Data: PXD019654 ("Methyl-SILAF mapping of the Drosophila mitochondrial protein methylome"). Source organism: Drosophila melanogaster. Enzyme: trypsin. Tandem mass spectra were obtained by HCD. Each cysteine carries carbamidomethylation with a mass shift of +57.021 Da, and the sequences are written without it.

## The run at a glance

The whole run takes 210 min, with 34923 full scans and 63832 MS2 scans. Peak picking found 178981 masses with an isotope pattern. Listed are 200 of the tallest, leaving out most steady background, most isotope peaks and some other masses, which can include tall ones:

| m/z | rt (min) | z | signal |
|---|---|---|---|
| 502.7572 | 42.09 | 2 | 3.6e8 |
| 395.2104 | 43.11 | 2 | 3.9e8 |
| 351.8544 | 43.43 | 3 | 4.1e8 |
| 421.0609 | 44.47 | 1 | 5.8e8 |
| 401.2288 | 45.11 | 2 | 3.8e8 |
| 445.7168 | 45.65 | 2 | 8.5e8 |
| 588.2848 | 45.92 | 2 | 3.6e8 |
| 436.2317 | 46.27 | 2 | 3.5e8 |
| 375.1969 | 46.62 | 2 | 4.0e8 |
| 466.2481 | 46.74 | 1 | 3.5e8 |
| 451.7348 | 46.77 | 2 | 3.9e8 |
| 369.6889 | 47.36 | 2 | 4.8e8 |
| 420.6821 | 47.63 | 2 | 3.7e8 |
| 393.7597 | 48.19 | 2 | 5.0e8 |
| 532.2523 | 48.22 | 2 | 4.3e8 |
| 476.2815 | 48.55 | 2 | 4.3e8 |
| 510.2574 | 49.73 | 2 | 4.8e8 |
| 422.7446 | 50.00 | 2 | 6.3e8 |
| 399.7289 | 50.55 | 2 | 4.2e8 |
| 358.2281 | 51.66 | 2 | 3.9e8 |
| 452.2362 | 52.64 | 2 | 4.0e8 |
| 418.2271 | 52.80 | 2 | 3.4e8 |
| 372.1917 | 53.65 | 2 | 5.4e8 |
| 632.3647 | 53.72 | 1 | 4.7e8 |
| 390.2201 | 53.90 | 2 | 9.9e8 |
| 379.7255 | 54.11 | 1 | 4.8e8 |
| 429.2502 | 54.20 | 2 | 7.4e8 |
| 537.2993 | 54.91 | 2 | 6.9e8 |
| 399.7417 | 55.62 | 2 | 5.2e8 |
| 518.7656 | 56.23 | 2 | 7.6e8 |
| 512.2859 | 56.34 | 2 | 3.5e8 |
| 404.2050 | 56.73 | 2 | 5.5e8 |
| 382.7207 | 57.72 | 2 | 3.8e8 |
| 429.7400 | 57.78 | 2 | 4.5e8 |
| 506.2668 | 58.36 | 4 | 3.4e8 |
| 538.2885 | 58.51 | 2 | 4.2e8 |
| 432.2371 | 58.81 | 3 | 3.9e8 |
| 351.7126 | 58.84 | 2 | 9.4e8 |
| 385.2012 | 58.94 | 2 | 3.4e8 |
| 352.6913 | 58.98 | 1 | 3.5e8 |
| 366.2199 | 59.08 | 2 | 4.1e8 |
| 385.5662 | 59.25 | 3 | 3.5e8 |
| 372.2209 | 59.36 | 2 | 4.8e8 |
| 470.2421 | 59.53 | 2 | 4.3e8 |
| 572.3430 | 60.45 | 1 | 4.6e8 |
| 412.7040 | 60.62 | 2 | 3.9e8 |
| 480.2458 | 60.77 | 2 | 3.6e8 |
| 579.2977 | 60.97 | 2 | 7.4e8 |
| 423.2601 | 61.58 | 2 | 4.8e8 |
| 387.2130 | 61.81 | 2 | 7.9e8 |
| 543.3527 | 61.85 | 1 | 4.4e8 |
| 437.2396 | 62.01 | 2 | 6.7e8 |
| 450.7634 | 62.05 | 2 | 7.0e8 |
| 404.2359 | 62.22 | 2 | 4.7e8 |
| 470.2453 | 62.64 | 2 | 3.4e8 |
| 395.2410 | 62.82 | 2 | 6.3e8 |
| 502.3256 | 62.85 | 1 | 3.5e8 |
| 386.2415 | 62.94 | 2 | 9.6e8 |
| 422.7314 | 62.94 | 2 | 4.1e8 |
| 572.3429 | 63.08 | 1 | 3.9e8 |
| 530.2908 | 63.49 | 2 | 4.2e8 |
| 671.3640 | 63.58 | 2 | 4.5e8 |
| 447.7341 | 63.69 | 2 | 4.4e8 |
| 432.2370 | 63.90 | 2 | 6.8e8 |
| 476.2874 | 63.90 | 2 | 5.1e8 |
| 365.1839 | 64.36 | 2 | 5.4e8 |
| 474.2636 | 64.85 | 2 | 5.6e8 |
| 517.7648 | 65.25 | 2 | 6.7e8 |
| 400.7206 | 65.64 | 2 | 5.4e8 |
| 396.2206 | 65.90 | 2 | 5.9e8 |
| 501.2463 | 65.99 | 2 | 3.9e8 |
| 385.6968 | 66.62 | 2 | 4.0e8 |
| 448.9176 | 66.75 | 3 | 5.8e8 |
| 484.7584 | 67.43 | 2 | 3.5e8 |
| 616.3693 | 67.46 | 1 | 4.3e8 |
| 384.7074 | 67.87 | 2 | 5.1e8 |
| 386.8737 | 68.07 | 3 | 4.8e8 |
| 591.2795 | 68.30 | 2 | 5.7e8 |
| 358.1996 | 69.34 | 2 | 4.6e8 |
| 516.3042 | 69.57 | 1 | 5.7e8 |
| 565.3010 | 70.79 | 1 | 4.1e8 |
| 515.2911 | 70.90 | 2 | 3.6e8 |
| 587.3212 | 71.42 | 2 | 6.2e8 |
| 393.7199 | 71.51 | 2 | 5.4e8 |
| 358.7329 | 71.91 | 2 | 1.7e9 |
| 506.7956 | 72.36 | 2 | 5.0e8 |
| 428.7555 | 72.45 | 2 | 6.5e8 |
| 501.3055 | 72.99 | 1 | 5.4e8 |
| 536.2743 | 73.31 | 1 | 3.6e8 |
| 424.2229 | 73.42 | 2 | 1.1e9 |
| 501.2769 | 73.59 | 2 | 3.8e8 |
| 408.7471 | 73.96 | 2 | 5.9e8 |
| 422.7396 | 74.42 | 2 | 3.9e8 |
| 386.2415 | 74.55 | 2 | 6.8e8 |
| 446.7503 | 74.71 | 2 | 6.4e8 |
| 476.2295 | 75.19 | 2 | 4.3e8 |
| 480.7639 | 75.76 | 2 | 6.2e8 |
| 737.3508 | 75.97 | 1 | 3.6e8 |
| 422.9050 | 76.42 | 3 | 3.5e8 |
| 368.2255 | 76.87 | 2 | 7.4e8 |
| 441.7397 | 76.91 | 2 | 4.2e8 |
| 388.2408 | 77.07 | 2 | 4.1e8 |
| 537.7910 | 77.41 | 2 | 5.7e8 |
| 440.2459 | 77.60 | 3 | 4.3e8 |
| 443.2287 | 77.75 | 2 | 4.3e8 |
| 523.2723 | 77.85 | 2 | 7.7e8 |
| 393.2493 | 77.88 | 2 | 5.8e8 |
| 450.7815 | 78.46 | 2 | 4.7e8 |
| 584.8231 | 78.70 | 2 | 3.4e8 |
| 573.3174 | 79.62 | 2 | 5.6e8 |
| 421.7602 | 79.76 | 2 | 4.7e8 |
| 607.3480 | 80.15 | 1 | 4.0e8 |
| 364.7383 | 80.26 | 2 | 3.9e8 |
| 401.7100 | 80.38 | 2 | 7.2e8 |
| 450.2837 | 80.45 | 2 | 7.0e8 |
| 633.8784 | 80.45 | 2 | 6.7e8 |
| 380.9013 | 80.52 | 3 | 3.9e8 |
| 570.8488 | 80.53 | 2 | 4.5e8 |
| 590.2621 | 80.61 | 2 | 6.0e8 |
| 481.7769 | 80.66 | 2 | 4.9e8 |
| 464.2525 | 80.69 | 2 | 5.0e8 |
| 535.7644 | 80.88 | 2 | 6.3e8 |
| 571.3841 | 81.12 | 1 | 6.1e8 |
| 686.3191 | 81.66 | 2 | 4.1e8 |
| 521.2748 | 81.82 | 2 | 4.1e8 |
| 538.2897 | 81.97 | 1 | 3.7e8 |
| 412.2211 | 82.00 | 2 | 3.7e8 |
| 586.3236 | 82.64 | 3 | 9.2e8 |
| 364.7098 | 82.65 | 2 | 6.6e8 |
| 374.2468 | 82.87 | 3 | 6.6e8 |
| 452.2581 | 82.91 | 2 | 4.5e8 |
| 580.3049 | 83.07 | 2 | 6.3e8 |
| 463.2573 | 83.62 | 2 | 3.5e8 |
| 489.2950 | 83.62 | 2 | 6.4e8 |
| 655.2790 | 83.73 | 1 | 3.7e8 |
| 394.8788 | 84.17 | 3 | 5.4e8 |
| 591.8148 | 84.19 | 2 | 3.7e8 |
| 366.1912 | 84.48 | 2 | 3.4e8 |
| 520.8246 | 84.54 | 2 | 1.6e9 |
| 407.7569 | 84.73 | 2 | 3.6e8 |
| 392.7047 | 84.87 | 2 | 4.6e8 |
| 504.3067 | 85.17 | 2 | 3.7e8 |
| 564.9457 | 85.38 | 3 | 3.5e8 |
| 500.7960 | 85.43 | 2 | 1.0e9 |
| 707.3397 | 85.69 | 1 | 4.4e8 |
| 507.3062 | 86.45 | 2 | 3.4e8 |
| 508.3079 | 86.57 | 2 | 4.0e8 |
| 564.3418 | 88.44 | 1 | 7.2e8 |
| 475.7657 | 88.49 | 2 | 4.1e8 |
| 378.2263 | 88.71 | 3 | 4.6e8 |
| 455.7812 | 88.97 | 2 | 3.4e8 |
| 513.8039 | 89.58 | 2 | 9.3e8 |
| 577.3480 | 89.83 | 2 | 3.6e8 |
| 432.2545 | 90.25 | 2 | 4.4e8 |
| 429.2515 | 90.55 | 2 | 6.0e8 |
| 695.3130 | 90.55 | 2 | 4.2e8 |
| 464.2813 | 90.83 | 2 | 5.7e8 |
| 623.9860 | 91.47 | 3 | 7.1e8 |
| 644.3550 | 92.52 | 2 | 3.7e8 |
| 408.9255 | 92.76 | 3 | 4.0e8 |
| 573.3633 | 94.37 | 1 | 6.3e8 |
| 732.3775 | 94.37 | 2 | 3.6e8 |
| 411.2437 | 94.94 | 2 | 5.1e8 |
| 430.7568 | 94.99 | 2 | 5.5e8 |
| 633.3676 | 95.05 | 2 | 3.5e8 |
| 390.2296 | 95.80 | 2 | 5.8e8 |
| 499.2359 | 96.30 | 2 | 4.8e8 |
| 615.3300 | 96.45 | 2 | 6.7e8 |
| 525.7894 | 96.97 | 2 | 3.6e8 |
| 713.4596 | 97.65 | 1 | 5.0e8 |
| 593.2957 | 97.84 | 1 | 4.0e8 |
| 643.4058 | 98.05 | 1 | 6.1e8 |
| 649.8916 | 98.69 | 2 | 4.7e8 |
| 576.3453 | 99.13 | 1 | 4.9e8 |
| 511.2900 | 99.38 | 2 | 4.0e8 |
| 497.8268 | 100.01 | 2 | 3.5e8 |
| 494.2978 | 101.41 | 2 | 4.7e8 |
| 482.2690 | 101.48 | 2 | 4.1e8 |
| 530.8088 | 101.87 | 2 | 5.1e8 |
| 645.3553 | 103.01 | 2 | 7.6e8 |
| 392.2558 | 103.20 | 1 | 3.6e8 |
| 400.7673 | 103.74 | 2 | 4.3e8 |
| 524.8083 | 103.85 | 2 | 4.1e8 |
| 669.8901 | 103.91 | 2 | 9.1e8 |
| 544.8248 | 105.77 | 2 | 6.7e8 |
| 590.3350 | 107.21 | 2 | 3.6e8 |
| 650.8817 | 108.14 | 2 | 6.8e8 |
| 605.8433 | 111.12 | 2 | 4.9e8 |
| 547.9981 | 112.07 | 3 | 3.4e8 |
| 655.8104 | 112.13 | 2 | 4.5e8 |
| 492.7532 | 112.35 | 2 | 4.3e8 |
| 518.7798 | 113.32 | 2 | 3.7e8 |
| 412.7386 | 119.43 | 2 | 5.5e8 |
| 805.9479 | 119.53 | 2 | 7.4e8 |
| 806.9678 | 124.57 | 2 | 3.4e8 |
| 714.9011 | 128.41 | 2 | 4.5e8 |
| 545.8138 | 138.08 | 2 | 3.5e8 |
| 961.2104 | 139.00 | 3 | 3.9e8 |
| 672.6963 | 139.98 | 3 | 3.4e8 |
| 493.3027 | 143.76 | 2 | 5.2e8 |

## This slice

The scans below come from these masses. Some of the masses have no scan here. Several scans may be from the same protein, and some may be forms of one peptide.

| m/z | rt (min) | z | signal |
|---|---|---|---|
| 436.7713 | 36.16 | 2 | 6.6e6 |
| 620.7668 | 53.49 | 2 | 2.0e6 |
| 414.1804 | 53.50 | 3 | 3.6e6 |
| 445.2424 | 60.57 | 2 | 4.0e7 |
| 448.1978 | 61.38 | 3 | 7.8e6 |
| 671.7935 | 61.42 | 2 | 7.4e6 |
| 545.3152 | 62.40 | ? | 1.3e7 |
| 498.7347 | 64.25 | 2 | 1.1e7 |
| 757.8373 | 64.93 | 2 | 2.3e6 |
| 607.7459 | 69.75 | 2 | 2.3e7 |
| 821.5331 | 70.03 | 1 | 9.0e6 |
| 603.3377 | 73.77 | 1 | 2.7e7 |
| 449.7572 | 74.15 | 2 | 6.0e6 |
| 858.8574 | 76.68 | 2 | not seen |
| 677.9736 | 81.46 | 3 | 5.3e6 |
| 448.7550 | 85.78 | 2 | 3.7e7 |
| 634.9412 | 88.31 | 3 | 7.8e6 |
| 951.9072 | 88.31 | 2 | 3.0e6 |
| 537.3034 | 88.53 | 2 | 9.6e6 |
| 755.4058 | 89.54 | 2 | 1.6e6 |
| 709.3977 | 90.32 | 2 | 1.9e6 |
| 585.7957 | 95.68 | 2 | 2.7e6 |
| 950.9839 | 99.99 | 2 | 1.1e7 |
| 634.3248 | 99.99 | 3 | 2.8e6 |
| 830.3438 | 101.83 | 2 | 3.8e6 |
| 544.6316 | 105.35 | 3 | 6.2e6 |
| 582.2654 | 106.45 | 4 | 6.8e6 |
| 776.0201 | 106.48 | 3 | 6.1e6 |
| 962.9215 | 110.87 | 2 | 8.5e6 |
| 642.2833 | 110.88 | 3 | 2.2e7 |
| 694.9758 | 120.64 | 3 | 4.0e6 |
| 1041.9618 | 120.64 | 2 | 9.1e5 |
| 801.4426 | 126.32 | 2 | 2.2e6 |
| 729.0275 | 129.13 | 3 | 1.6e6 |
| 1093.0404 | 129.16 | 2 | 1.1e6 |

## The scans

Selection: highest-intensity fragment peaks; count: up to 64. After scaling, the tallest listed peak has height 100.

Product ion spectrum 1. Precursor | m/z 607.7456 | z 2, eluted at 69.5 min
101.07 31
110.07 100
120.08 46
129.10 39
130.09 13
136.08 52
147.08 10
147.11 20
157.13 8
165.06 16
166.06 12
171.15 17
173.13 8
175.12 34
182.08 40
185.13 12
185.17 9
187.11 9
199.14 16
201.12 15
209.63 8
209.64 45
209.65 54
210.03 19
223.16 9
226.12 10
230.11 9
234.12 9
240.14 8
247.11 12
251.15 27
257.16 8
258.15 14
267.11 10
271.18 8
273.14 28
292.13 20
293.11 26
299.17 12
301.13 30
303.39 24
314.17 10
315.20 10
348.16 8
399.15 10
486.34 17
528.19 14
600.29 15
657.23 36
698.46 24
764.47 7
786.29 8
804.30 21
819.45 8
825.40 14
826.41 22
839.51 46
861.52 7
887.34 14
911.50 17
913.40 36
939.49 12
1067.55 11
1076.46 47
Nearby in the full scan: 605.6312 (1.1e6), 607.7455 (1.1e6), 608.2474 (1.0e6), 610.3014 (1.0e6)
Peptide call: TCHEEFTQY (confidence 99%)
Source protein: NADH dehydrogenase [ubiquinone] 1 alpha subcomplex subunit 8 (CG3683-RA, B3DML8)
Identified fragments: y1 (182.08) | b3 (399.15) | b4 (528.19) | b5 (657.23) | b6 (804.30) | y2-H2O (292.13) | y2-NH3 (293.11) | b6-H2O (786.29) | b7-H2O (887.34) | Imm-Q (101.07) | Imm-H (110.07) | Imm-F (120.08) | Imm-Y (136.08)

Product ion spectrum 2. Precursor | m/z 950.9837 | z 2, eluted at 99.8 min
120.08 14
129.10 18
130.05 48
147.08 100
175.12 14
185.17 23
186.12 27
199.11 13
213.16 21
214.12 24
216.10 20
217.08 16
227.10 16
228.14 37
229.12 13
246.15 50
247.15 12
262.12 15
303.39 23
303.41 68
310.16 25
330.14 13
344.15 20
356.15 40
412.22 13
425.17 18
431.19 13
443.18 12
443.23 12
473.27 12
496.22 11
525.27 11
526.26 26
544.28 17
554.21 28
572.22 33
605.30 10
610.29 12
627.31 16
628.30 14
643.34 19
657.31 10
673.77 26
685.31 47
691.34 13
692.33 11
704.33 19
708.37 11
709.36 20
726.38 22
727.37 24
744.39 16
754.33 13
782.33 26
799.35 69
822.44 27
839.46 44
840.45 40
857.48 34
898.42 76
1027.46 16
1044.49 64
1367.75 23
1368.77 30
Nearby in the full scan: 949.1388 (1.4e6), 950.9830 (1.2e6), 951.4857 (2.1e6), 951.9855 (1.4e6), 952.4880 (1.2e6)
Peptide call: VITNNTTLPEESELNVQ (confidence 90%)
Source protein: NADH dehydrogenase [ubiquinone] 1 alpha subcomplex subunit 8 (CG3683-RA, B3DML8)
Identified fragments: y1 (147.08) | y2 (246.15) | y4 (473.27) | y9 (1044.49) | b2 (213.16) | b6 (643.34) | b7 (744.39) | b8 (857.48) | y1-NH3 (130.05) | y2-H2O (228.14) | y2-NH3 (229.12) | y9-NH3 (1027.46) | b5-NH3 (525.27) | b7-H2O (726.38) | b7-NH3 (727.37) | b8-H2O (839.46) | b8-NH3 (840.45) | a2 (185.17) | internal-TNN (330.14) | internal-PEE (356.15) | internal-TNNT (431.19) | internal-PEES (443.18) | internal-ITNN (443.23) | internal-PEESE (572.22) | internal-PEESEL (685.31)

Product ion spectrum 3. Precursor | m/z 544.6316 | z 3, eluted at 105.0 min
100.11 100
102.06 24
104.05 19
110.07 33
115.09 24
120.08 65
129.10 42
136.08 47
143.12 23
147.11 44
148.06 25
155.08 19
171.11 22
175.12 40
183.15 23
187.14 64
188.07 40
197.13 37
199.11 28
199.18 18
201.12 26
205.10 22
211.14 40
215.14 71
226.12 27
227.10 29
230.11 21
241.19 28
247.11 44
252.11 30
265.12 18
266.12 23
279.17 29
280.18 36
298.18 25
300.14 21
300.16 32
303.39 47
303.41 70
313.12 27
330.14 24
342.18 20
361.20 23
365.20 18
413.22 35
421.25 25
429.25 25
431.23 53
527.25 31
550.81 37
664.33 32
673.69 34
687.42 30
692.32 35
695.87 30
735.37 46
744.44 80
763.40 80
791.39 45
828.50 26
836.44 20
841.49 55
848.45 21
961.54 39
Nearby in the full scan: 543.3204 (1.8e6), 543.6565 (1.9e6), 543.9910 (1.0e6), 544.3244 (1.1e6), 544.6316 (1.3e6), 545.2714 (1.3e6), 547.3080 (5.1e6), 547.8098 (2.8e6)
Peptide call: no reliable match

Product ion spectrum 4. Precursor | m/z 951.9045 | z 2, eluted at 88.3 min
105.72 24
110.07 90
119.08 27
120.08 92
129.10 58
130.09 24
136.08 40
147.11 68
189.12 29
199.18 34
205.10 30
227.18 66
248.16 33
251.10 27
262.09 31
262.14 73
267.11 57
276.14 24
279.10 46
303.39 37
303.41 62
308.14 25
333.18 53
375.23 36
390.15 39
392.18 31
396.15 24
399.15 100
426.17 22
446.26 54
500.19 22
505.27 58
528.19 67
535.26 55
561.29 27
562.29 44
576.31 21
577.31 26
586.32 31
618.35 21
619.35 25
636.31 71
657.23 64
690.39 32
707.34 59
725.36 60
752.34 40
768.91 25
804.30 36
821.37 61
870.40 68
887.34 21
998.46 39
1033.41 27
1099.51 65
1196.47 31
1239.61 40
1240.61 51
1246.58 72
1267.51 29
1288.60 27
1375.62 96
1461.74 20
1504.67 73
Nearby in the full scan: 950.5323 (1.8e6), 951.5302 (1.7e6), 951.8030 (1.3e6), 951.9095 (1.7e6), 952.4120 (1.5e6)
Relative to scan 1, the neutral mass is about 688.32 Da heavier. The peaks in common include that scan's b3, b4, b5 and b6. Moved by the same mass: scan 1's y1 to 870.40 (y7 here).
Peptide call: TCHEEFTQYATCLDK (confidence 99%)
Source protein: NADH dehydrogenase [ubiquinone] 1 alpha subcomplex subunit 8 (CG3683-RA, B3DML8)
Identified fragments: y1 (147.11) | y2 (262.14) | y3 (375.23) | y4 (535.26) | y5 (636.31) | y6 (707.34) | y7 (870.40) | y8 (998.46) | y9 (1099.51) | y10 (1246.58) | y11 (1375.62) | y12 (1504.67) | y13 2+ (821.37) | b2 (262.09) | b3 (399.15) | b4 (528.19) | b5 (657.23) | b6 (804.30) | b8 (1033.41) | b9 (1196.47) | b10 (1267.51) | y1-H2O (129.10) | y1-NH3 (130.09) | b7-H2O (887.34) | a4 (500.19) | internal-HE (267.11) | internal-HEE (396.15) | Imm-H (110.07) | Imm-F (120.08) | Imm-Y (136.08)

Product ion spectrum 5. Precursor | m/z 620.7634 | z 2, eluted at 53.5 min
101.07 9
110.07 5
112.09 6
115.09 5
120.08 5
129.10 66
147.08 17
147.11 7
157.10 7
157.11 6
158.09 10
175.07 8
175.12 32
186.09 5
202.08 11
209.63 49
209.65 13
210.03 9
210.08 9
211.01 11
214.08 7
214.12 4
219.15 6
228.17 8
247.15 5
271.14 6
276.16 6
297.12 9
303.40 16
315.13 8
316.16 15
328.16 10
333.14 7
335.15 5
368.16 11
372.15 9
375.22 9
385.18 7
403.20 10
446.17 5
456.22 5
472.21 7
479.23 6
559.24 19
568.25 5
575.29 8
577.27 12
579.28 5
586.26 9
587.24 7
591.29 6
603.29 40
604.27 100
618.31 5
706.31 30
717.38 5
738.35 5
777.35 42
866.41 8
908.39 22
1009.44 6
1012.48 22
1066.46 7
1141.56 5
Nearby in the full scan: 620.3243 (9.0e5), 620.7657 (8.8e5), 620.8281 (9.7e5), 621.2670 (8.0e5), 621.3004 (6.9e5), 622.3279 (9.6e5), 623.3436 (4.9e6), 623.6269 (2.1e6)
Peptide call: SSGTMAFSHCR (confidence 99%)
Source protein: NADH dehydrogenase [ubiquinone] 1 alpha subcomplex subunit 8 (CG3683-RA, B3DML8)
Identified fragments: y1 (175.12) | y2 (335.15) | y3 (472.21) | y4 (559.24) | y5 (706.31) | y6 (777.35) | y7 (908.39) | y8 (1009.44) | y9 (1066.46) | b2 (175.07) | b4 (333.14) | y1-H2O (157.11) | y1-NH3 (158.09) | y10-H2O 2+ (568.25) | b3-H2O (214.08) | b4-H2O (315.13) | b5-H2O (446.17) | a2 (147.08) | Imm-H (110.07) | Imm-R-NH3 (112.09) | Imm-F (120.08)

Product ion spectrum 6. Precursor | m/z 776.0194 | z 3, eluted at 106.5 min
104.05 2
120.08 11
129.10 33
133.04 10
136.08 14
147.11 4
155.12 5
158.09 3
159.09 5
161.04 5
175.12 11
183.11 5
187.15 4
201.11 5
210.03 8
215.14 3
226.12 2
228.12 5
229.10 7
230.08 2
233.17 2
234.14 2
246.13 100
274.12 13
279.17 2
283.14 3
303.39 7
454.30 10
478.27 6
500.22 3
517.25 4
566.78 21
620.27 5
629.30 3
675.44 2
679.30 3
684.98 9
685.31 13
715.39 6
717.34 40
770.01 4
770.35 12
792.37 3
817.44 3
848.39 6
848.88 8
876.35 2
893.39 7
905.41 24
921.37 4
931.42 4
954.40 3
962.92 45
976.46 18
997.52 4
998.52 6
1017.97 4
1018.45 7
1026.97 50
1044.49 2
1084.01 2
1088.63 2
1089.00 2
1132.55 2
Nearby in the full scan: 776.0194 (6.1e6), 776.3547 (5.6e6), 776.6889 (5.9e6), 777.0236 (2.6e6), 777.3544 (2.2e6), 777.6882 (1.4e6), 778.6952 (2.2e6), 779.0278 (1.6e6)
Peptide call: CIKDNFDWDRPSYGYFSR (confidence 99%)
Source protein: NADH dehydrogenase [ubiquinone] 1 alpha subcomplex subunit 8 (CG3683-RA, B3DML8)
Identified fragments: y1 (175.12) | y5 (629.30) | y6 (792.37) | y8 (976.46) | y9 (1132.55) | y9 2+ (566.78) | y11 2+ (717.34) | y13 2+ (848.39) | y14 2+ (905.41) | y15 2+ (962.92) | y16 2+ (1026.97) | y16 3+ (684.98) | b2 (274.12) | b4 (517.25) | b7 (893.39) | y1-NH3 (158.09) | y15-NH3 2+ (954.40) | y16-H2O 2+ (1017.97) | y16-NH3 2+ (1018.45) | b4-NH3 (500.22) | b7-NH3 (876.35) | a1 (133.04) | a2 (246.13) | p-H2O 3+ (770.01) | p-NH3 3+ (770.35) | internal-DN (230.08) | Imm-F (120.08) | Imm-Y (136.08) | Imm-W (159.09) | y16 3+ isotope (685.31) | y13 2+ isotope (848.88)

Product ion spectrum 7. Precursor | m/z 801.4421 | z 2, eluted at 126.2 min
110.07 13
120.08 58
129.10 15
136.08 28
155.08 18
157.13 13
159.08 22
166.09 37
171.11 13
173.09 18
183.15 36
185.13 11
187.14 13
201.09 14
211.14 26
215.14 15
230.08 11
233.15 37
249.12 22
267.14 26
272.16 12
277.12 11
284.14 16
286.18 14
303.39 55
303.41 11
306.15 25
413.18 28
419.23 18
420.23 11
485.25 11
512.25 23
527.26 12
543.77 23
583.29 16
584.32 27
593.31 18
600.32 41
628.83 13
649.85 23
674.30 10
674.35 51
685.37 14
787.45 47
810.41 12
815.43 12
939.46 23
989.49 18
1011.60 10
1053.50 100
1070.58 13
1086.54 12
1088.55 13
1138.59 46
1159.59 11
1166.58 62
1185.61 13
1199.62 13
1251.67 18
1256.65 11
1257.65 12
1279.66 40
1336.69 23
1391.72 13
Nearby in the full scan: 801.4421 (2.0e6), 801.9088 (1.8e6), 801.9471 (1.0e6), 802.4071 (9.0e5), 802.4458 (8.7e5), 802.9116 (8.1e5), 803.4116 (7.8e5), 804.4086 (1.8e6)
Peptide call: IPGPSVVHPWEVATL (confidence 80%)
Source protein: RT07901p (Dmel\CG13230, A1Z8F3), if the peptide is right
Identified fragments: y2 (233.15) | y7 (815.43) | y13 (1391.72) | b2 (211.14) | b8 (787.45) | b10 (1070.58) | b11 (1199.62) | b11 2+ (600.32) | b12 2+ (649.85) | b13 2+ (685.37) | y2-H2O (215.14) | y3-H2O (286.18) | a2 (183.15) | internal-VAT (272.16) | internal-PWE (413.18) | internal-PWEV (512.25) | internal-PWEVA (583.29) | Imm-H (110.07)

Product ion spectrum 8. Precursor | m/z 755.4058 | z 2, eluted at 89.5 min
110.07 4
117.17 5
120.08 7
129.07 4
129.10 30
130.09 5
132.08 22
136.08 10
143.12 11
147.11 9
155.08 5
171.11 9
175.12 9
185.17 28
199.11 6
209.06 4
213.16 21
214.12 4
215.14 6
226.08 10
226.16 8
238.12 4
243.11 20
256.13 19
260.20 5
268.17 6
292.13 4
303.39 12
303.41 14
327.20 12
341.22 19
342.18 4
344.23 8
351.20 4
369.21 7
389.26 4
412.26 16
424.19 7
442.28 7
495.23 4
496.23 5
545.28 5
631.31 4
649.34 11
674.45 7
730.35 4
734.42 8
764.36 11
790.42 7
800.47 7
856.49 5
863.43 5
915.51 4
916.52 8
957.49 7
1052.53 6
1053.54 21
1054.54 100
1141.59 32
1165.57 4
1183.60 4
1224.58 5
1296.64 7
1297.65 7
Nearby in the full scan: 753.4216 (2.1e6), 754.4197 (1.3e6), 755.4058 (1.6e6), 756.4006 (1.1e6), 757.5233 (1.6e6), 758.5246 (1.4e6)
Peptide call: TPGLPEDYPKPPAK (confidence 99%)
Source protein: NADH dehydrogenase [ubiquinone] 1 alpha subcomplex subunit 8 (CG3683-RA, B3DML8)
Identified fragments: y1 (147.11) | y4 (412.26) | y7 (800.47) | y10 (1141.59) | b2 (199.11) | b3 (256.13) | b4 (369.21) | y1-H2O (129.10) | y1-NH3 (130.09) | b3-H2O (238.12) | b4-H2O (351.20) | a2 (171.11) | a4 (341.22) | Imm-Y (136.08)

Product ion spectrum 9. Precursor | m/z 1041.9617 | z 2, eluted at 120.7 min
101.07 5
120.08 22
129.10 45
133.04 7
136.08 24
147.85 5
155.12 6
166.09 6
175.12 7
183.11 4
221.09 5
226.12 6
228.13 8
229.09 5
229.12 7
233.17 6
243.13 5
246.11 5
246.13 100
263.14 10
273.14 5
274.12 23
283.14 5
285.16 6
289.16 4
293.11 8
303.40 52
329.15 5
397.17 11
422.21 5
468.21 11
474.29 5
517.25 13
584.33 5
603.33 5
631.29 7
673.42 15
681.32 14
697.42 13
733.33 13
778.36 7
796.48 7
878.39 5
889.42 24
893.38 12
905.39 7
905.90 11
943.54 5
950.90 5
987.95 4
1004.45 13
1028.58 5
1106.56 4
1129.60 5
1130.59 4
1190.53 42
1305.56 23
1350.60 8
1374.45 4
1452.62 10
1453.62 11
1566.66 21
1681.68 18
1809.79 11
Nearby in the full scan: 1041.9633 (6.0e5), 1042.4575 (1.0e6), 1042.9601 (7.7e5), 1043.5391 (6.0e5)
Compared with scan 6, this peptide measures about 243.13 Da lighter. Shared peaks include scan 6's b2, b4 and b7. Moved by the same mass: scan 6's y8 to 733.33 (y6 here), y9 to 889.42 (y7 here).
Peptide call: CIKDNFDWDRPSYGYF (confidence 99%)
Source protein: NADH dehydrogenase [ubiquinone] 1 alpha subcomplex subunit 8 (CG3683-RA, B3DML8)
Identified fragments: y1 (166.09) | y2 (329.15) | y6 (733.33) | y7 (889.42) | y8 (1004.45) | y9 (1190.53) | y10 (1305.56) | y11 (1452.62) | y12 (1566.66) | y13 (1681.68) | y14 (1809.79) | b2 (274.12) | b4 (517.25) | b5 (631.29) | b6 (778.36) | b7 (893.38) | b10 (1350.60) | b15-NH3 2+ (950.90) | a1 (133.04) | a2 (246.13) | internal-YG (221.09) | Imm-F (120.08) | Imm-Y (136.08) | y11 isotope (1453.62)

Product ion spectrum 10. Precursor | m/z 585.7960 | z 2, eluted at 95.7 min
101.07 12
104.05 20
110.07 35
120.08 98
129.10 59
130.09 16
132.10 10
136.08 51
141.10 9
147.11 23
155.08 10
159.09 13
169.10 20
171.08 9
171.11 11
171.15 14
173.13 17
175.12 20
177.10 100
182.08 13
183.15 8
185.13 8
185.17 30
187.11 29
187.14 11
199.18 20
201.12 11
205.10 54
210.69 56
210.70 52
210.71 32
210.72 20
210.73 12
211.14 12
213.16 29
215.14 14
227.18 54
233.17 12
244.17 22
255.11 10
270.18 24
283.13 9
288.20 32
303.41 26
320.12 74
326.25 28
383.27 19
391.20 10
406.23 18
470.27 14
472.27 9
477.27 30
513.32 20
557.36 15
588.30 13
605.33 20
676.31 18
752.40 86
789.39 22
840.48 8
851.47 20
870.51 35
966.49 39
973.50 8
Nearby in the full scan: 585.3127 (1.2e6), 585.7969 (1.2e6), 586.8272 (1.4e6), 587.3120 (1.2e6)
Peptide call: GFDVFQAGTTK (confidence 99%)
Source protein: RH47216p (CG10220, A1Z9W2)
Identified fragments: y1 (147.11) | y4 (406.23) | y5 (477.27) | y6 (605.33) | y7 (752.40) | y8 (851.47) | y9 (966.49) | b2 (205.10) | b3 (320.12) | y1-H2O (129.10) | y1-NH3 (130.09) | y6-NH3 (588.30) | b6-H2O (676.31) | a2 (177.10) | Imm-Q (101.07) | Imm-F (120.08)

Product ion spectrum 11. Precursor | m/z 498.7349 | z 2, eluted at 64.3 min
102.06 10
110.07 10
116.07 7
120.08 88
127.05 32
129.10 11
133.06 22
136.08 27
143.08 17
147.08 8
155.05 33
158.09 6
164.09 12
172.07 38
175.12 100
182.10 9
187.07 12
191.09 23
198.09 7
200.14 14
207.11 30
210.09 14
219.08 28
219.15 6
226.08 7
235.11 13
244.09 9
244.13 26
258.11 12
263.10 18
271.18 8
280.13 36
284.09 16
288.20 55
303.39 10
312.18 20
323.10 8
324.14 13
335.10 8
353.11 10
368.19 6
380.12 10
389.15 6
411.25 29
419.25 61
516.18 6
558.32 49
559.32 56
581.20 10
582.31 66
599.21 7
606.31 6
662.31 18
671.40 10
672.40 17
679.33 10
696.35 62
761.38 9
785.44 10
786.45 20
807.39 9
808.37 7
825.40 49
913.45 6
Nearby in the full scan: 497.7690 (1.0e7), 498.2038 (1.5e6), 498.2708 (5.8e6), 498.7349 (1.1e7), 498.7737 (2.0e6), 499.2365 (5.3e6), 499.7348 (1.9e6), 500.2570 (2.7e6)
Peptide call: GNENYMIR (confidence 99%)
Source protein: RH47216p (CG10220, A1Z9W2)
Identified fragments: y1 (175.12) | y2 (288.20) | y3 (419.25) | y4 (582.31) | y5 (696.35) | y6 (825.40) | b2 (172.07) | y1-NH3 (158.09) | y2-NH3 (271.18) | y5-NH3 (679.33) | y6-H2O (807.39) | y6-NH3 (808.37) | b2-NH3 (155.05) | b3-NH3 (284.09) | Imm-E (102.06) | Imm-Y (136.08)

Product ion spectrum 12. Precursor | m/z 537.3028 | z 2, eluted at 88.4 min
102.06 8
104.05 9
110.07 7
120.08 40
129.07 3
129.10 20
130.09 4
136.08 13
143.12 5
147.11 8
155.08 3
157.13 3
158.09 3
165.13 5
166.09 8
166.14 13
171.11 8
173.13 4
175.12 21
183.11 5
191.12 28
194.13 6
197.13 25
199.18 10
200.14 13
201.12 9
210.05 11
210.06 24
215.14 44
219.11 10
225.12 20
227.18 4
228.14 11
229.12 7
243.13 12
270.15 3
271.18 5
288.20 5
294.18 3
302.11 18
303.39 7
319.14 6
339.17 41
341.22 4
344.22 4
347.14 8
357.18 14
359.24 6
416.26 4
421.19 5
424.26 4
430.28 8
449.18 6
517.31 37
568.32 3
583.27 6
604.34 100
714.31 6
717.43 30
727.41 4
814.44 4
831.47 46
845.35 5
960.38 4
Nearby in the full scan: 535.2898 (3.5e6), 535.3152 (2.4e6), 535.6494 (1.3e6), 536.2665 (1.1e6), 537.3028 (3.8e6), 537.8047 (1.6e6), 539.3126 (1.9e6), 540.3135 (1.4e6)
Peptide call: ELNLSSAALR (confidence 99%)
Source protein: NADH dehydrogenase [ubiquinone] 1 alpha subcomplex subunit 8 (CG3683-RA, B3DML8)
Identified fragments: y1 (175.12) | y2 (288.20) | y3 (359.24) | y4 (430.28) | y5 (517.31) | y6 (604.34) | y7 (717.43) | y8 (831.47) | b2 (243.13) | b3 (357.18) | y1-NH3 (158.09) | y2-NH3 (271.18) | y8-NH3 (814.44) | b2-H2O (225.12) | b3-H2O (339.17) | a1 (102.06) | a2 (215.14) | internal-LS-CO (173.13) | internal-LS-H2O (183.11) | internal-LN-CO (200.14) | internal-LS (201.12) | internal-LN (228.14) | internal-LNL (341.22)

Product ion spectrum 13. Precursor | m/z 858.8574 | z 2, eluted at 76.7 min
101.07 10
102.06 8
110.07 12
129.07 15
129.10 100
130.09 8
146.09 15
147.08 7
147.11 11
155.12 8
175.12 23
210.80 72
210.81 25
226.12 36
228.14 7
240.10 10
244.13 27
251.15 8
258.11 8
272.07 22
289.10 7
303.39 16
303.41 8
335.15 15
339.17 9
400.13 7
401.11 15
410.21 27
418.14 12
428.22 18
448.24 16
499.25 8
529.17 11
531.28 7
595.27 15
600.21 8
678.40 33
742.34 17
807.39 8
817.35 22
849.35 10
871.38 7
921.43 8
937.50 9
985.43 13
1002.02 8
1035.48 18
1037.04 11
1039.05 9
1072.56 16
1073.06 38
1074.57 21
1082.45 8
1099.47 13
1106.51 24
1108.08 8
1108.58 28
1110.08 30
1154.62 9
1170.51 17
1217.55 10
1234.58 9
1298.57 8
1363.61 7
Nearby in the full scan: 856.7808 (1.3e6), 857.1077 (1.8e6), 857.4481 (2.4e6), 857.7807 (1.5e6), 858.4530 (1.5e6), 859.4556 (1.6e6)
Peptide call: QCEQANNEFM(ox)LCR picked at isotope +1 (confidence 99%)
Source protein: NADH dehydrogenase [ubiquinone] 1 alpha subcomplex subunit 8 (CG3683-RA, B3DML8)
Identified fragments: y1 (175.12) | y2 (335.15) | y3 (448.24) | y4 (595.27) | y5 (742.34) | y6 (871.38) | y7 (985.43) | y8 (1099.47) | y9 (1170.51) | y10 (1298.57) | b2 (289.10) | b3 (418.14) | y4-CH4SO (531.28) | y6-CH4SO (807.39) | y7-CH4SO (921.43) | y8-CH4SO (1035.48) | y8-NH3 (1082.45) | y9-CH4SO (1106.51) | y11-CH4SO (1363.61) | b2-NH3 (272.07) | b3-H2O (400.13) | b3-NH3 (401.11) | b4-NH3 (529.17) | b5-NH3 (600.21) | a1 (101.07) | p-H2O 2+ (849.35) | Imm-E (102.06)

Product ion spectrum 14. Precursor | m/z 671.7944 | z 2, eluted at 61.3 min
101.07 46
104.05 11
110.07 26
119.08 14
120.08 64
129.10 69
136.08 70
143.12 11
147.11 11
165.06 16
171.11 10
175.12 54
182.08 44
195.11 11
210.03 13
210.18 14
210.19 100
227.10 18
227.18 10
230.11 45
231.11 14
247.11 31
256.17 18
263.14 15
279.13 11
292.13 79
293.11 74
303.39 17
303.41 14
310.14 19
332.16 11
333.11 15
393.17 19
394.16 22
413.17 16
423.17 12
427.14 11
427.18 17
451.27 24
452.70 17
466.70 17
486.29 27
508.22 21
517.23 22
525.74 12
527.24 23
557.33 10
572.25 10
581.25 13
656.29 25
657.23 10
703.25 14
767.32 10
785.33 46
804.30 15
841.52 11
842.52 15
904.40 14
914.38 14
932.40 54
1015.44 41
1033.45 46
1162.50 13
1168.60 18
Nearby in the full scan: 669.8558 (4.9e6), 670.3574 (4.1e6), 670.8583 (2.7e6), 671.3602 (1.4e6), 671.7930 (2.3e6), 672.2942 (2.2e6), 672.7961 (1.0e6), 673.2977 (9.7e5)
Compared with scan 1, the neutral mass is about 128.10 Da heavier. Shared peaks include scan 1's y1. Shifted by that mass: scan 1's b3 to 527.24 (b4 here), b4 to 656.29 (b5 here), b5 to 785.33 (b6 here), b6 to 932.40 (b7 here).
Peptide call: KTCHEEFTQY (confidence 99%)
Source protein: NADH dehydrogenase [ubiquinone] 1 alpha subcomplex subunit 8 (CG3683-RA, B3DML8)
Identified fragments: y1 (182.08) | y2 (310.14) | b4 (527.24) | b5 (656.29) | b6 (785.33) | b6 2+ (393.17) | b7 (932.40) | b7 2+ (466.70) | b8 (1033.45) | b8 2+ (517.23) | b9 2+ (581.25) | y2-H2O (292.13) | y2-NH3 (293.11) | y3-NH3 (394.16) | b6-H2O (767.32) | b7-H2O (914.38) | b8-H2O (1015.44) | b8-H2O 2+ (508.22) | b9-H2O 2+ (572.25) | a7 (904.40) | internal-TQ (230.11) | internal-CHE (427.14) | Imm-Q (101.07) | Imm-H (110.07) | Imm-F (120.08) | Imm-Y (136.08)

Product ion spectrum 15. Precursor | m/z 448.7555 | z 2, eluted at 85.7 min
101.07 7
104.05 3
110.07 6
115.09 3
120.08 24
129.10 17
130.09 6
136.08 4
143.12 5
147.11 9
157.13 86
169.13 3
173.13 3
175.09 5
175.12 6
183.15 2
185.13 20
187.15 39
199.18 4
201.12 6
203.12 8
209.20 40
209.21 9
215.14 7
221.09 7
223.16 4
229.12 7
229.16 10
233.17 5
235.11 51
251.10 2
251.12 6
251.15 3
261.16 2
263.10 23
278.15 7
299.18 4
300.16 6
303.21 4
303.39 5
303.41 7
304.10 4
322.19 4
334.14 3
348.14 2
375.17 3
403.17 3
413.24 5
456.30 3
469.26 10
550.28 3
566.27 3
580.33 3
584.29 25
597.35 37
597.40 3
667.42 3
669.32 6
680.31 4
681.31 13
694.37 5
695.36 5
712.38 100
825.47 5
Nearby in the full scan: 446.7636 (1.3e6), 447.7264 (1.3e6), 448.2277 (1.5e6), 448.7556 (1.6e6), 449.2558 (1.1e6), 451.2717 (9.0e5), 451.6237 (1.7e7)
Peptide call: ALDFFRK (confidence 98%)
Source protein: NADH dehydrogenase [ubiquinone] 1 alpha subcomplex subunit 8 (CG3683-RA, B3DML8)
Identified fragments: y1 (147.11) | y2 (303.21) | y4 (597.35) | y4 2+ (299.18) | y5 (712.38) | y6 (825.47) | y6 2+ (413.24) | b2 (185.13) | b3 (300.16) | y1-H2O (129.10) | y1-NH3 (130.09) | y4-NH3 (580.33) | y5-H2O (694.37) | y5-NH3 (695.36) | a2 (157.13) | internal-LD-CO (201.12) | internal-LD (229.12) | internal-DF-CO (235.11) | internal-DF (263.10) | internal-DFFR (566.27) | Imm-F (120.08)

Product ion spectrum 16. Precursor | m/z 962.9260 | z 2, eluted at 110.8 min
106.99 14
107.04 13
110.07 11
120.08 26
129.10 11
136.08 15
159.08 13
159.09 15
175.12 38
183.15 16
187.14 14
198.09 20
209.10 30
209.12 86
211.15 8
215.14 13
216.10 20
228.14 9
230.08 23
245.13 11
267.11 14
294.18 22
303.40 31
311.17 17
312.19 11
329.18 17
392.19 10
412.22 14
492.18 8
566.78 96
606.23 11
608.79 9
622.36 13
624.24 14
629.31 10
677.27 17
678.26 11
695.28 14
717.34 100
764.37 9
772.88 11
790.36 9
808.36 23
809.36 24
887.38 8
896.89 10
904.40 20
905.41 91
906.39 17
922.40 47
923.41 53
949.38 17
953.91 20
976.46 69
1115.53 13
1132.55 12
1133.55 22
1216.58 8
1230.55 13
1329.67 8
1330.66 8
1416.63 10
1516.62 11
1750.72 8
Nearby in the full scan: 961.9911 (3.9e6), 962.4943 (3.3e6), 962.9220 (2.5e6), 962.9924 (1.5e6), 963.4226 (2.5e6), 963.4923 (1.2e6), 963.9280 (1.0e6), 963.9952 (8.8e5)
Against scan 6, this peptide measures about 401.20 Da lighter. Recurring here: that scan's y1, y5, y8, y9, y9 2+, y11 2+ and y14 2+.
Peptide call: DNFDWDRPSYGYFSR (confidence 90%)
Source protein: NADH dehydrogenase [ubiquinone] 1 alpha subcomplex subunit 8 (CG3683-RA, B3DML8)
Identified fragments: y1 (175.12) | y5 (629.31) | y8 (976.46) | y9 (1132.55) | y9 2+ (566.78) | y11 2+ (717.34) | y14 2+ (905.41) | b2 (230.08) | b4 (492.18) | b5 (678.26) | b7 (949.38) | b12 (1516.62) | b14 (1750.72) | y2-NH3 (245.13) | y3-NH3 (392.19) | y9-NH3 (1115.53) | y10-NH3 (1230.55) | y11-NH3 (1416.63) | y14-NH3 2+ (896.89) | p-H2O 2+ (953.91) | Imm-F (120.08) | Imm-Y (136.08) | Imm-W (159.09)

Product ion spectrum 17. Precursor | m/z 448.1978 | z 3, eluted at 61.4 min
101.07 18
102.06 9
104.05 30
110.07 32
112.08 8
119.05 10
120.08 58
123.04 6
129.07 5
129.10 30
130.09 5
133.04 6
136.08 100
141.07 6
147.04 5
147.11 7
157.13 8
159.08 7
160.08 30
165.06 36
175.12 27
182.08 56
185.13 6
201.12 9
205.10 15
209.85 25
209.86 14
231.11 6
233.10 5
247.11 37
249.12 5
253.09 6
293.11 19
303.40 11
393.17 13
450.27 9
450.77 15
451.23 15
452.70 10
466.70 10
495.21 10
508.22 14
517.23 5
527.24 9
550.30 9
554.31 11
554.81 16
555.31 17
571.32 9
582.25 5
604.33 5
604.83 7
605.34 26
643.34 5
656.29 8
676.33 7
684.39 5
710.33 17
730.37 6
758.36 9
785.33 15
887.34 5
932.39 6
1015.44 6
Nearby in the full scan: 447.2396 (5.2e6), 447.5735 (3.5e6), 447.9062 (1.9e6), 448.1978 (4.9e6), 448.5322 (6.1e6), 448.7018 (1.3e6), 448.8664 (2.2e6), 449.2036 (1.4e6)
The same neutral mass as scan 14, at another charge and at about the same time. Recurring here: scan 14's b4, b5, b6, b6 2+, b7, b7 2+, b8 2+ and y1.
Peptide call: KTCHEEFTQY (confidence 99%)
Source protein: NADH dehydrogenase [ubiquinone] 1 alpha subcomplex subunit 8 (CG3683-RA, B3DML8)
Identified fragments: y1 (182.08) | b4 (527.24) | b5 (656.29) | b6 (785.33) | b6 2+ (393.17) | b7 (932.39) | b7 2+ (466.70) | b8 2+ (517.23) | y2-NH3 (293.11) | b8-H2O (1015.44) | b8-H2O 2+ (508.22) | Imm-Q (101.07) | Imm-E (102.06) | Imm-H (110.07) | Imm-F (120.08) | Imm-C(cam) (133.04) | Imm-Y (136.08)

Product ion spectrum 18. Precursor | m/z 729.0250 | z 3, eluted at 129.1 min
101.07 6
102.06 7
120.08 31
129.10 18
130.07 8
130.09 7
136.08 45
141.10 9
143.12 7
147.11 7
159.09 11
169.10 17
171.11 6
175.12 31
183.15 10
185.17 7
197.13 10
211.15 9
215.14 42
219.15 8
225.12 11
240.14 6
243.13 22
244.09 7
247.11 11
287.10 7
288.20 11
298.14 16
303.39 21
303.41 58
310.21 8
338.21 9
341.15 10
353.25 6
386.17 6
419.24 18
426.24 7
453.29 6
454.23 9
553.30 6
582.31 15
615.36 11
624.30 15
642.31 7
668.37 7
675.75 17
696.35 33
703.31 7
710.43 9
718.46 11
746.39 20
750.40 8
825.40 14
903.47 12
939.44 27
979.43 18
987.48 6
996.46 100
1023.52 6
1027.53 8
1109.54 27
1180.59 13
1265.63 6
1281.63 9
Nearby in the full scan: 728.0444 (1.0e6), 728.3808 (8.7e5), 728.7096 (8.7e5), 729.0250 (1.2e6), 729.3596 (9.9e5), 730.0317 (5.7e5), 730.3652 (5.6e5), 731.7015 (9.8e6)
Against scan 11, the neutral mass is about 1188.60 Da heavier. The peaks in common include scan 11's y1, y2, y3, y4, y5 and y6.
Peptide call: ELIGNDVYTALGNENYMIR (confidence 99%)
Source protein: RH47216p (CG10220, A1Z9W2)
Identified fragments: y1 (175.12) | y2 (288.20) | y3 (419.24) | y4 (582.31) | y5 (696.35) | y6 (825.40) | y7 (939.44) | y8 (996.46) | y9 (1109.54) | y10 (1180.59) | y11 (1281.63) | b2 (243.13) | b6 (642.31) | y8-NH3 (979.43) | b2-H2O (225.12) | b3-H2O (338.21) | b6-H2O (624.30) | b9-H2O (987.48) | a1 (102.06) | a2 (215.14) | internal-IG-CO (143.12) | internal-IG (171.11) | internal-NE (244.09) | internal-GND (287.10) | internal-GNDV (386.17) | Imm-Y (136.08)

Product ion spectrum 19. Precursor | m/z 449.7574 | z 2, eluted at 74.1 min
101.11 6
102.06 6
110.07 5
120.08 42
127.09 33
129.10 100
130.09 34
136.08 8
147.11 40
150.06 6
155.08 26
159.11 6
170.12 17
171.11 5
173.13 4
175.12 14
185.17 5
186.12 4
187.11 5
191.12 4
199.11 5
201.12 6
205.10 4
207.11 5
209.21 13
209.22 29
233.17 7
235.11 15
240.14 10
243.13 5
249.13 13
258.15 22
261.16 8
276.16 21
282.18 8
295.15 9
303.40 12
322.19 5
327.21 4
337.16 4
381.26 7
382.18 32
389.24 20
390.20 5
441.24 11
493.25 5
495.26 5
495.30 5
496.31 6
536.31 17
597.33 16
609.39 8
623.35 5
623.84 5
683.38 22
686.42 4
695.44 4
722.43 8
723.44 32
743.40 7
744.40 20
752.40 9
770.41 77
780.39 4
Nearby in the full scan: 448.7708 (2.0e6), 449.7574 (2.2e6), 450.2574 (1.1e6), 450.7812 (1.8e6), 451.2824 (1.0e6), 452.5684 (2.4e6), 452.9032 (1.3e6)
Peptide call: KSFFLEK (confidence 99%)
Source protein: RH47216p (CG10220, A1Z9W2)
Identified fragments: y1 (147.11) | y2 (276.16) | y3 (389.24) | y4 (536.31) | y5 (683.38) | y6 (770.41) | b6 (752.40) | y1-H2O (129.10) | y1-NH3 (130.09) | y2-H2O (258.15) | b2-NH3 (199.11) | b4-NH3 (493.25) | a1 (101.11) | p-NH3 2+ (441.24) | internal-SFF (382.18) | internal-FLE (390.20) | internal-SFFL (495.26) | Imm-E (102.06) | Imm-F (120.08)

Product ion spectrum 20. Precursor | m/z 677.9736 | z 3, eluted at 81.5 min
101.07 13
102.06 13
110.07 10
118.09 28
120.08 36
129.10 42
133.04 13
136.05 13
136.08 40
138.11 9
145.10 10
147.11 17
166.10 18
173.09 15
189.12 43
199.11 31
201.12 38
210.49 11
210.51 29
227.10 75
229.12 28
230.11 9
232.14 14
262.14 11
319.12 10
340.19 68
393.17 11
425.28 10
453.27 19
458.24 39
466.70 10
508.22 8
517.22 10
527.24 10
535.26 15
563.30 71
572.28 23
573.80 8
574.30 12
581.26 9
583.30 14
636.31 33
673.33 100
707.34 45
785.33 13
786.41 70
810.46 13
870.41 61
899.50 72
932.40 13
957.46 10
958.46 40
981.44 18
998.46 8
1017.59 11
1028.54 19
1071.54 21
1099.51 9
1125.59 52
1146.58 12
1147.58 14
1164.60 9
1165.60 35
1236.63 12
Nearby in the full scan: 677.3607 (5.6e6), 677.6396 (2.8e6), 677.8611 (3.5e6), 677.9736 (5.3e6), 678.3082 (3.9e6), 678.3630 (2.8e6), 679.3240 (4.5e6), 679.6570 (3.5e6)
Peptide call: KTCHEEFTQYATCLDK picked at isotope +1 (confidence 99%)
Source protein: NADH dehydrogenase [ubiquinone] 1 alpha subcomplex subunit 8 (CG3683-RA, B3DML8)
Identified fragments: y1 (147.11) | y2 (262.14) | y4 (535.26) | y5 (636.31) | y6 (707.34) | y7 (870.41) | y8 (998.46) | y9 (1099.51) | b4 (527.24) | b6 (785.33) | b6 2+ (393.17) | b7 (932.40) | b7 2+ (466.70) | b8 2+ (517.22) | b9 2+ (581.26) | y1-H2O (129.10) | y8-NH3 (981.44) | b8-H2O 2+ (508.22) | Imm-Q (101.07) | Imm-E (102.06) | Imm-H (110.07) | Imm-F (120.08) | Imm-C(cam) (133.04) | Imm-Y (136.08)

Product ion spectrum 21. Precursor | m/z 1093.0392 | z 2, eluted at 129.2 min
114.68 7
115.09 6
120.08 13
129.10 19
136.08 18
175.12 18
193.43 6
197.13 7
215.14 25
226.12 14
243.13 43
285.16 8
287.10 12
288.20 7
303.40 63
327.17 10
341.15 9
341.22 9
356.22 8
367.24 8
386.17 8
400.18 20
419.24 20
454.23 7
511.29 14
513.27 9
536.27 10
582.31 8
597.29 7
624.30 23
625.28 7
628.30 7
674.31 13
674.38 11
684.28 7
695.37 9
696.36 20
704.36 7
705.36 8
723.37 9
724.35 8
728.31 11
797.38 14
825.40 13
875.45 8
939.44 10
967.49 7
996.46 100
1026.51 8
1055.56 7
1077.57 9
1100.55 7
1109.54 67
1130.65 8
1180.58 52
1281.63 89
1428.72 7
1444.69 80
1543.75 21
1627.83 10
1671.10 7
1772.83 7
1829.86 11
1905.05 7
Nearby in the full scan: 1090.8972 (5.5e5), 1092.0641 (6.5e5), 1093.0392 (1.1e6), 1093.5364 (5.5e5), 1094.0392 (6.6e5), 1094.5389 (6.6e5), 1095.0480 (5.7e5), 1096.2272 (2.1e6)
The same neutral mass as scan 18, at another charge and at about the same time. Shared peaks include that scan's y4, y5, y6, y7, y8, y9, y10 and y11.
Peptide call: ELIGNDVYTALGNENYMIR (confidence 99%)
Source protein: RH47216p (CG10220, A1Z9W2)
Identified fragments: y1 (175.12) | y2 (288.20) | y3 (419.24) | y4 (582.31) | y5 (696.36) | y6 (825.40) | y7 (939.44) | y8 (996.46) | y9 (1109.54) | y10 (1180.58) | y11 (1281.63) | y12 (1444.69) | y13 (1543.75) | y15 (1772.83) | y16 (1829.86) | b2 (243.13) | b3 (356.22) | b6-H2O (624.30) | b6-NH3 (625.28) | b7-H2O (723.37) | b7-NH3 (724.35) | a2 (215.14) | internal-IGN (285.16) | internal-GND (287.10) | internal-GNDV (386.17) | internal-IGND (400.18) | Imm-Y (136.08)

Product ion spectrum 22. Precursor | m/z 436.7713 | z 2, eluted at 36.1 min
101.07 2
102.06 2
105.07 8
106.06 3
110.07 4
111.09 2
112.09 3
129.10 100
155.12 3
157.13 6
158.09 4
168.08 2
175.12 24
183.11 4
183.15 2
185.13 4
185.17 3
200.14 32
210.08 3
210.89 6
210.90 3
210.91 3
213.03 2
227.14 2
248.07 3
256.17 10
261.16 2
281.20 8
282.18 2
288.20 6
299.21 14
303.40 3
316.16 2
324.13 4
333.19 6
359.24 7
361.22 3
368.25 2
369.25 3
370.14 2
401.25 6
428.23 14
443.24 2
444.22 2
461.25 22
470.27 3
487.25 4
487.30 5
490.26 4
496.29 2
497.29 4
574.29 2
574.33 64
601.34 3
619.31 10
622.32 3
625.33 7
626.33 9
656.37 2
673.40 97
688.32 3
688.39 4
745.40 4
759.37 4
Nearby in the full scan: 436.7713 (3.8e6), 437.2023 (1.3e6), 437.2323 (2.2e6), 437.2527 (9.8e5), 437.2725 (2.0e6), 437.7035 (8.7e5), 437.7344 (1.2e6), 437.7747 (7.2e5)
Peptide call: AKVIQSAR (confidence 99%)
Source protein: NADH dehydrogenase [ubiquinone] 1 alpha subcomplex subunit 8 (CG3683-RA, B3DML8)
Identified fragments: y1 (175.12) | y3 (333.19) | y4 (461.25) | y5 (574.33) | y6 (673.40) | y7 2+ (401.25) | b2 (200.14) | b3 (299.21) | y1-NH3 (158.09) | y3-NH3 (316.16) | y4-H2O (443.24) | y4-NH3 (444.22) | y6-NH3 (656.37) | b2-NH3 (183.11) | b3-H2O (281.20) | b3-NH3 (282.18) | Imm-Q (101.07)

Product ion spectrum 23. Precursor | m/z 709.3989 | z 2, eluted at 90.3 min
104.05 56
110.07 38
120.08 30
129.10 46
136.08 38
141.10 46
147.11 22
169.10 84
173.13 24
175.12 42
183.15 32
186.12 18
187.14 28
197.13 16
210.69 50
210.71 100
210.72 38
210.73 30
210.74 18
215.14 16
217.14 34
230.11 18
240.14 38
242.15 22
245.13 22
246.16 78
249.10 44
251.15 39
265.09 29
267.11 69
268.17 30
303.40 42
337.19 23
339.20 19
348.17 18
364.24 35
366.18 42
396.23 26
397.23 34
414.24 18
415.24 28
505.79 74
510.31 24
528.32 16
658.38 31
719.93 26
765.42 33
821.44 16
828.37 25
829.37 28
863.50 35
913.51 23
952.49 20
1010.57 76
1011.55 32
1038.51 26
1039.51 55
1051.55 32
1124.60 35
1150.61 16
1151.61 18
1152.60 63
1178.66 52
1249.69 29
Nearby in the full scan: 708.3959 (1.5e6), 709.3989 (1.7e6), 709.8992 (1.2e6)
Peptide call: APAPAPPTQILDAR (confidence 99%)
Source protein: RT07901p (Dmel\CG13230, A1Z8F3)
Identified fragments: y1 (175.12) | y2 (246.16) | y8 (913.51) | y9 (1010.57) | y9 2+ (505.79) | y11 (1178.66) | y12 (1249.69) | b2 (169.10) | b3 (240.14) | b4 (337.19) | a2 (141.10)

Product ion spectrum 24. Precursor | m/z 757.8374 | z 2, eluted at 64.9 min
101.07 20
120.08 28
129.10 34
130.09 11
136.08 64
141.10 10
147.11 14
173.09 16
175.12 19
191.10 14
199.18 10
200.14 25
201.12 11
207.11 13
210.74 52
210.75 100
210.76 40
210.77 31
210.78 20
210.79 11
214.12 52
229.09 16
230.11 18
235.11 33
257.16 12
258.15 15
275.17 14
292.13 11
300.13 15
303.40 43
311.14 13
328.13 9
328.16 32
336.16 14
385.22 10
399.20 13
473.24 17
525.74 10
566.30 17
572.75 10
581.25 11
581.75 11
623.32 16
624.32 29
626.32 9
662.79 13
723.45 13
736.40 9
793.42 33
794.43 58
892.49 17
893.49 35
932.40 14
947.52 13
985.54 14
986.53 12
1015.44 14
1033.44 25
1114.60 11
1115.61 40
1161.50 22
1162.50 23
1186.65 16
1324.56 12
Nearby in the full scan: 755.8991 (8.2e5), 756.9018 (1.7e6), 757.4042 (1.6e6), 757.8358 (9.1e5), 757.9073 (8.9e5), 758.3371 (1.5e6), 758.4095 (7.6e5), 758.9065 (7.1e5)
Relative to scan 14, the neutral mass is about 172.09 Da heavier. Shared peaks include scan 14's b7, b8 and b9 2+.
Peptide call: KTCHEEFTQYAT (confidence 70%)
Source protein: NADH dehydrogenase [ubiquinone] 1 alpha subcomplex subunit 8 (CG3683-RA, B3DML8), if the peptide is right
Identified fragments: y2 (191.10) | b7 (932.40) | b8 (1033.44) | b9 (1161.50) | b9 2+ (581.25) | b10 (1324.56) | b10 2+ (662.79) | y2-H2O (173.09) | y3-H2O (336.16) | b8-H2O (1015.44) | b9-NH3 2+ (572.75) | Imm-Q (101.07) | Imm-F (120.08) | Imm-Y (136.08) | b9 2+ isotope (581.75) | b9 isotope (1162.50)

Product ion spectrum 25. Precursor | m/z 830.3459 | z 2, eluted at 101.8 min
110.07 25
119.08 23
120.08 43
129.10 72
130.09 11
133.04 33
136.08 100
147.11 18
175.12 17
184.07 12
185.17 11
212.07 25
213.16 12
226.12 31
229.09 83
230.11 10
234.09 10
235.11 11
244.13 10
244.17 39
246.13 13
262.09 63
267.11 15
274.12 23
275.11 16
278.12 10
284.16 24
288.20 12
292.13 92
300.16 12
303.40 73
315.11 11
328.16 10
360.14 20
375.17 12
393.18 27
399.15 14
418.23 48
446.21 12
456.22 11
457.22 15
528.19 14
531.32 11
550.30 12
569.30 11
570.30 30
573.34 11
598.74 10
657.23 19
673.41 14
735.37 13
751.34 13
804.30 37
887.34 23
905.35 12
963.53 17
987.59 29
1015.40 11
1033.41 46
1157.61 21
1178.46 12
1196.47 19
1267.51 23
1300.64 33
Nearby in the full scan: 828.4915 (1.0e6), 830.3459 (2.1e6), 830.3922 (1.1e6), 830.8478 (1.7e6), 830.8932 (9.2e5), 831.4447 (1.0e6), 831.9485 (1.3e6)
Compared with scan 4, this peptide measures about 243.12 Da lighter. Recurring here: that scan's b2, b3, b4, b5, b6, b8, b9 and b10. Shifted by that mass: that scan's y4 to 292.13 (y2 here), y5 to 393.18 (y3 here).
Peptide call: TCHEEFTQYATCL (confidence 99%)
Source protein: NADH dehydrogenase [ubiquinone] 1 alpha subcomplex subunit 8 (CG3683-RA, B3DML8)
Identified fragments: y2 (292.13) | y3 (393.18) | b2 (262.09) | b3 (399.15) | b4 (528.19) | b5 (657.23) | b6 (804.30) | b7 (905.35) | b8 (1033.41) | b9 (1196.47) | b9 2+ (598.74) | b10 (1267.51) | y2-H2O (274.12) | y3-H2O (375.17) | y4-H2O (446.21) | b7-H2O (887.34) | b8-H2O (1015.40) | b9-H2O (1178.46) | a2 (234.09) | Imm-H (110.07) | Imm-F (120.08) | Imm-C(cam) (133.04) | Imm-Y (136.08)

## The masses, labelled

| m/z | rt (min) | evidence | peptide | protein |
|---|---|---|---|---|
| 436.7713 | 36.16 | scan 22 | AKVIQSAR | NADH dehydrogenase [ubiquinone] 1 alpha subcomplex subunit 8 (B3DML8) |
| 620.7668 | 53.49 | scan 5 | SSGTMAFSHCR | NADH dehydrogenase [ubiquinone] 1 alpha subcomplex subunit 8 (B3DML8) |
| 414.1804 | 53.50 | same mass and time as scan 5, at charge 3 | SSGTMAFSHCR | NADH dehydrogenase [ubiquinone] 1 alpha subcomplex subunit 8 (B3DML8) |
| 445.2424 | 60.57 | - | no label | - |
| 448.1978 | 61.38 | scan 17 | KTCHEEFTQY | NADH dehydrogenase [ubiquinone] 1 alpha subcomplex subunit 8 (B3DML8) |
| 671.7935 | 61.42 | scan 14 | KTCHEEFTQY | NADH dehydrogenase [ubiquinone] 1 alpha subcomplex subunit 8 (B3DML8) |
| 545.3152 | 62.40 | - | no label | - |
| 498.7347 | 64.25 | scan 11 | GNENYMIR | RH47216p (A1Z9W2) |
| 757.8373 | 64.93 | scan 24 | KTCHEEFTQYAT (uncertain) | NADH dehydrogenase [ubiquinone] 1 alpha subcomplex subunit 8 (B3DML8), if the peptide is right |
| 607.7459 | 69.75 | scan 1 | TCHEEFTQY | NADH dehydrogenase [ubiquinone] 1 alpha subcomplex subunit 8 (B3DML8) |
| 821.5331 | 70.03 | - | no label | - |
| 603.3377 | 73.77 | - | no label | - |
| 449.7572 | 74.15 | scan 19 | KSFFLEK | RH47216p (A1Z9W2) |
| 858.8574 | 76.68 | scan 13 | QCEQANNEFM(ox)LCR picked at isotope +1 | NADH dehydrogenase [ubiquinone] 1 alpha subcomplex subunit 8 (B3DML8) |
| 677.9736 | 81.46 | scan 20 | KTCHEEFTQYATCLDK picked at isotope +1 | NADH dehydrogenase [ubiquinone] 1 alpha subcomplex subunit 8 (B3DML8) |
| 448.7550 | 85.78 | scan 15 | ALDFFRK | NADH dehydrogenase [ubiquinone] 1 alpha subcomplex subunit 8 (B3DML8) |
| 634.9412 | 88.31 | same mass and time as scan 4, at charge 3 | TCHEEFTQYATCLDK | NADH dehydrogenase [ubiquinone] 1 alpha subcomplex subunit 8 (B3DML8) |
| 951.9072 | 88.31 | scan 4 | TCHEEFTQYATCLDK | NADH dehydrogenase [ubiquinone] 1 alpha subcomplex subunit 8 (B3DML8) |
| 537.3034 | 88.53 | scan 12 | ELNLSSAALR | NADH dehydrogenase [ubiquinone] 1 alpha subcomplex subunit 8 (B3DML8) |
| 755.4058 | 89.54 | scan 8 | TPGLPEDYPKPPAK | NADH dehydrogenase [ubiquinone] 1 alpha subcomplex subunit 8 (B3DML8) |
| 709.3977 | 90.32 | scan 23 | APAPAPPTQILDAR | RT07901p (A1Z8F3) |
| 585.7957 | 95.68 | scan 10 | GFDVFQAGTTK | RH47216p (A1Z9W2) |
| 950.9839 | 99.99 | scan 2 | VITNNTTLPEESELNVQ | NADH dehydrogenase [ubiquinone] 1 alpha subcomplex subunit 8 (B3DML8) |
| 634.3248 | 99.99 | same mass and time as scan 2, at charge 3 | VITNNTTLPEESELNVQ | NADH dehydrogenase [ubiquinone] 1 alpha subcomplex subunit 8 (B3DML8) |
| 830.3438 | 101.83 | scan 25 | TCHEEFTQYATCL | NADH dehydrogenase [ubiquinone] 1 alpha subcomplex subunit 8 (B3DML8) |
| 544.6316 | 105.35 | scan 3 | no label | - |
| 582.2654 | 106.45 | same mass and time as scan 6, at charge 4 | CIKDNFDWDRPSYGYFSR | NADH dehydrogenase [ubiquinone] 1 alpha subcomplex subunit 8 (B3DML8) |
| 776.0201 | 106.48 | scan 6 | CIKDNFDWDRPSYGYFSR | NADH dehydrogenase [ubiquinone] 1 alpha subcomplex subunit 8 (B3DML8) |
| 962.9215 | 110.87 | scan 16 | DNFDWDRPSYGYFSR | NADH dehydrogenase [ubiquinone] 1 alpha subcomplex subunit 8 (B3DML8) |
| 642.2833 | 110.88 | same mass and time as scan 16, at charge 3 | DNFDWDRPSYGYFSR | NADH dehydrogenase [ubiquinone] 1 alpha subcomplex subunit 8 (B3DML8) |
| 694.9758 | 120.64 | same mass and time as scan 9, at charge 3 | CIKDNFDWDRPSYGYF | NADH dehydrogenase [ubiquinone] 1 alpha subcomplex subunit 8 (B3DML8) |
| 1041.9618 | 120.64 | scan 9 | CIKDNFDWDRPSYGYF | NADH dehydrogenase [ubiquinone] 1 alpha subcomplex subunit 8 (B3DML8) |
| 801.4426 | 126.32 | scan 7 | IPGPSVVHPWEVATL (uncertain) | RT07901p (A1Z8F3), if the peptide is right |
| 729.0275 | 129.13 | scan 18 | ELIGNDVYTALGNENYMIR | RH47216p (A1Z9W2) |
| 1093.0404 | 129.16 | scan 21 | ELIGNDVYTALGNENYMIR | RH47216p (A1Z9W2) |

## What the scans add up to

- Scans 1, 2, 4, 5, 6, 8, 9, 12, 13, 14, 15, 16, 17, 20, 22 and 25: 15 peptides of NADH dehydrogenase [ubiquinone] 1 alpha subcomplex subunit 8 (CG3683-RA, B3DML8). These scans cover residues 27-53, 62-74, 94-100, 103-129, 138-163 and 178-191 of its 200 residues. Scan 24 may belong here too.
- Scans 10, 11, 18, 19 and 21: 4 peptides of RH47216p (CG10220, A1Z9W2). These scans cover residues 97-107, 273-291 and 301-307 of its 320 residues.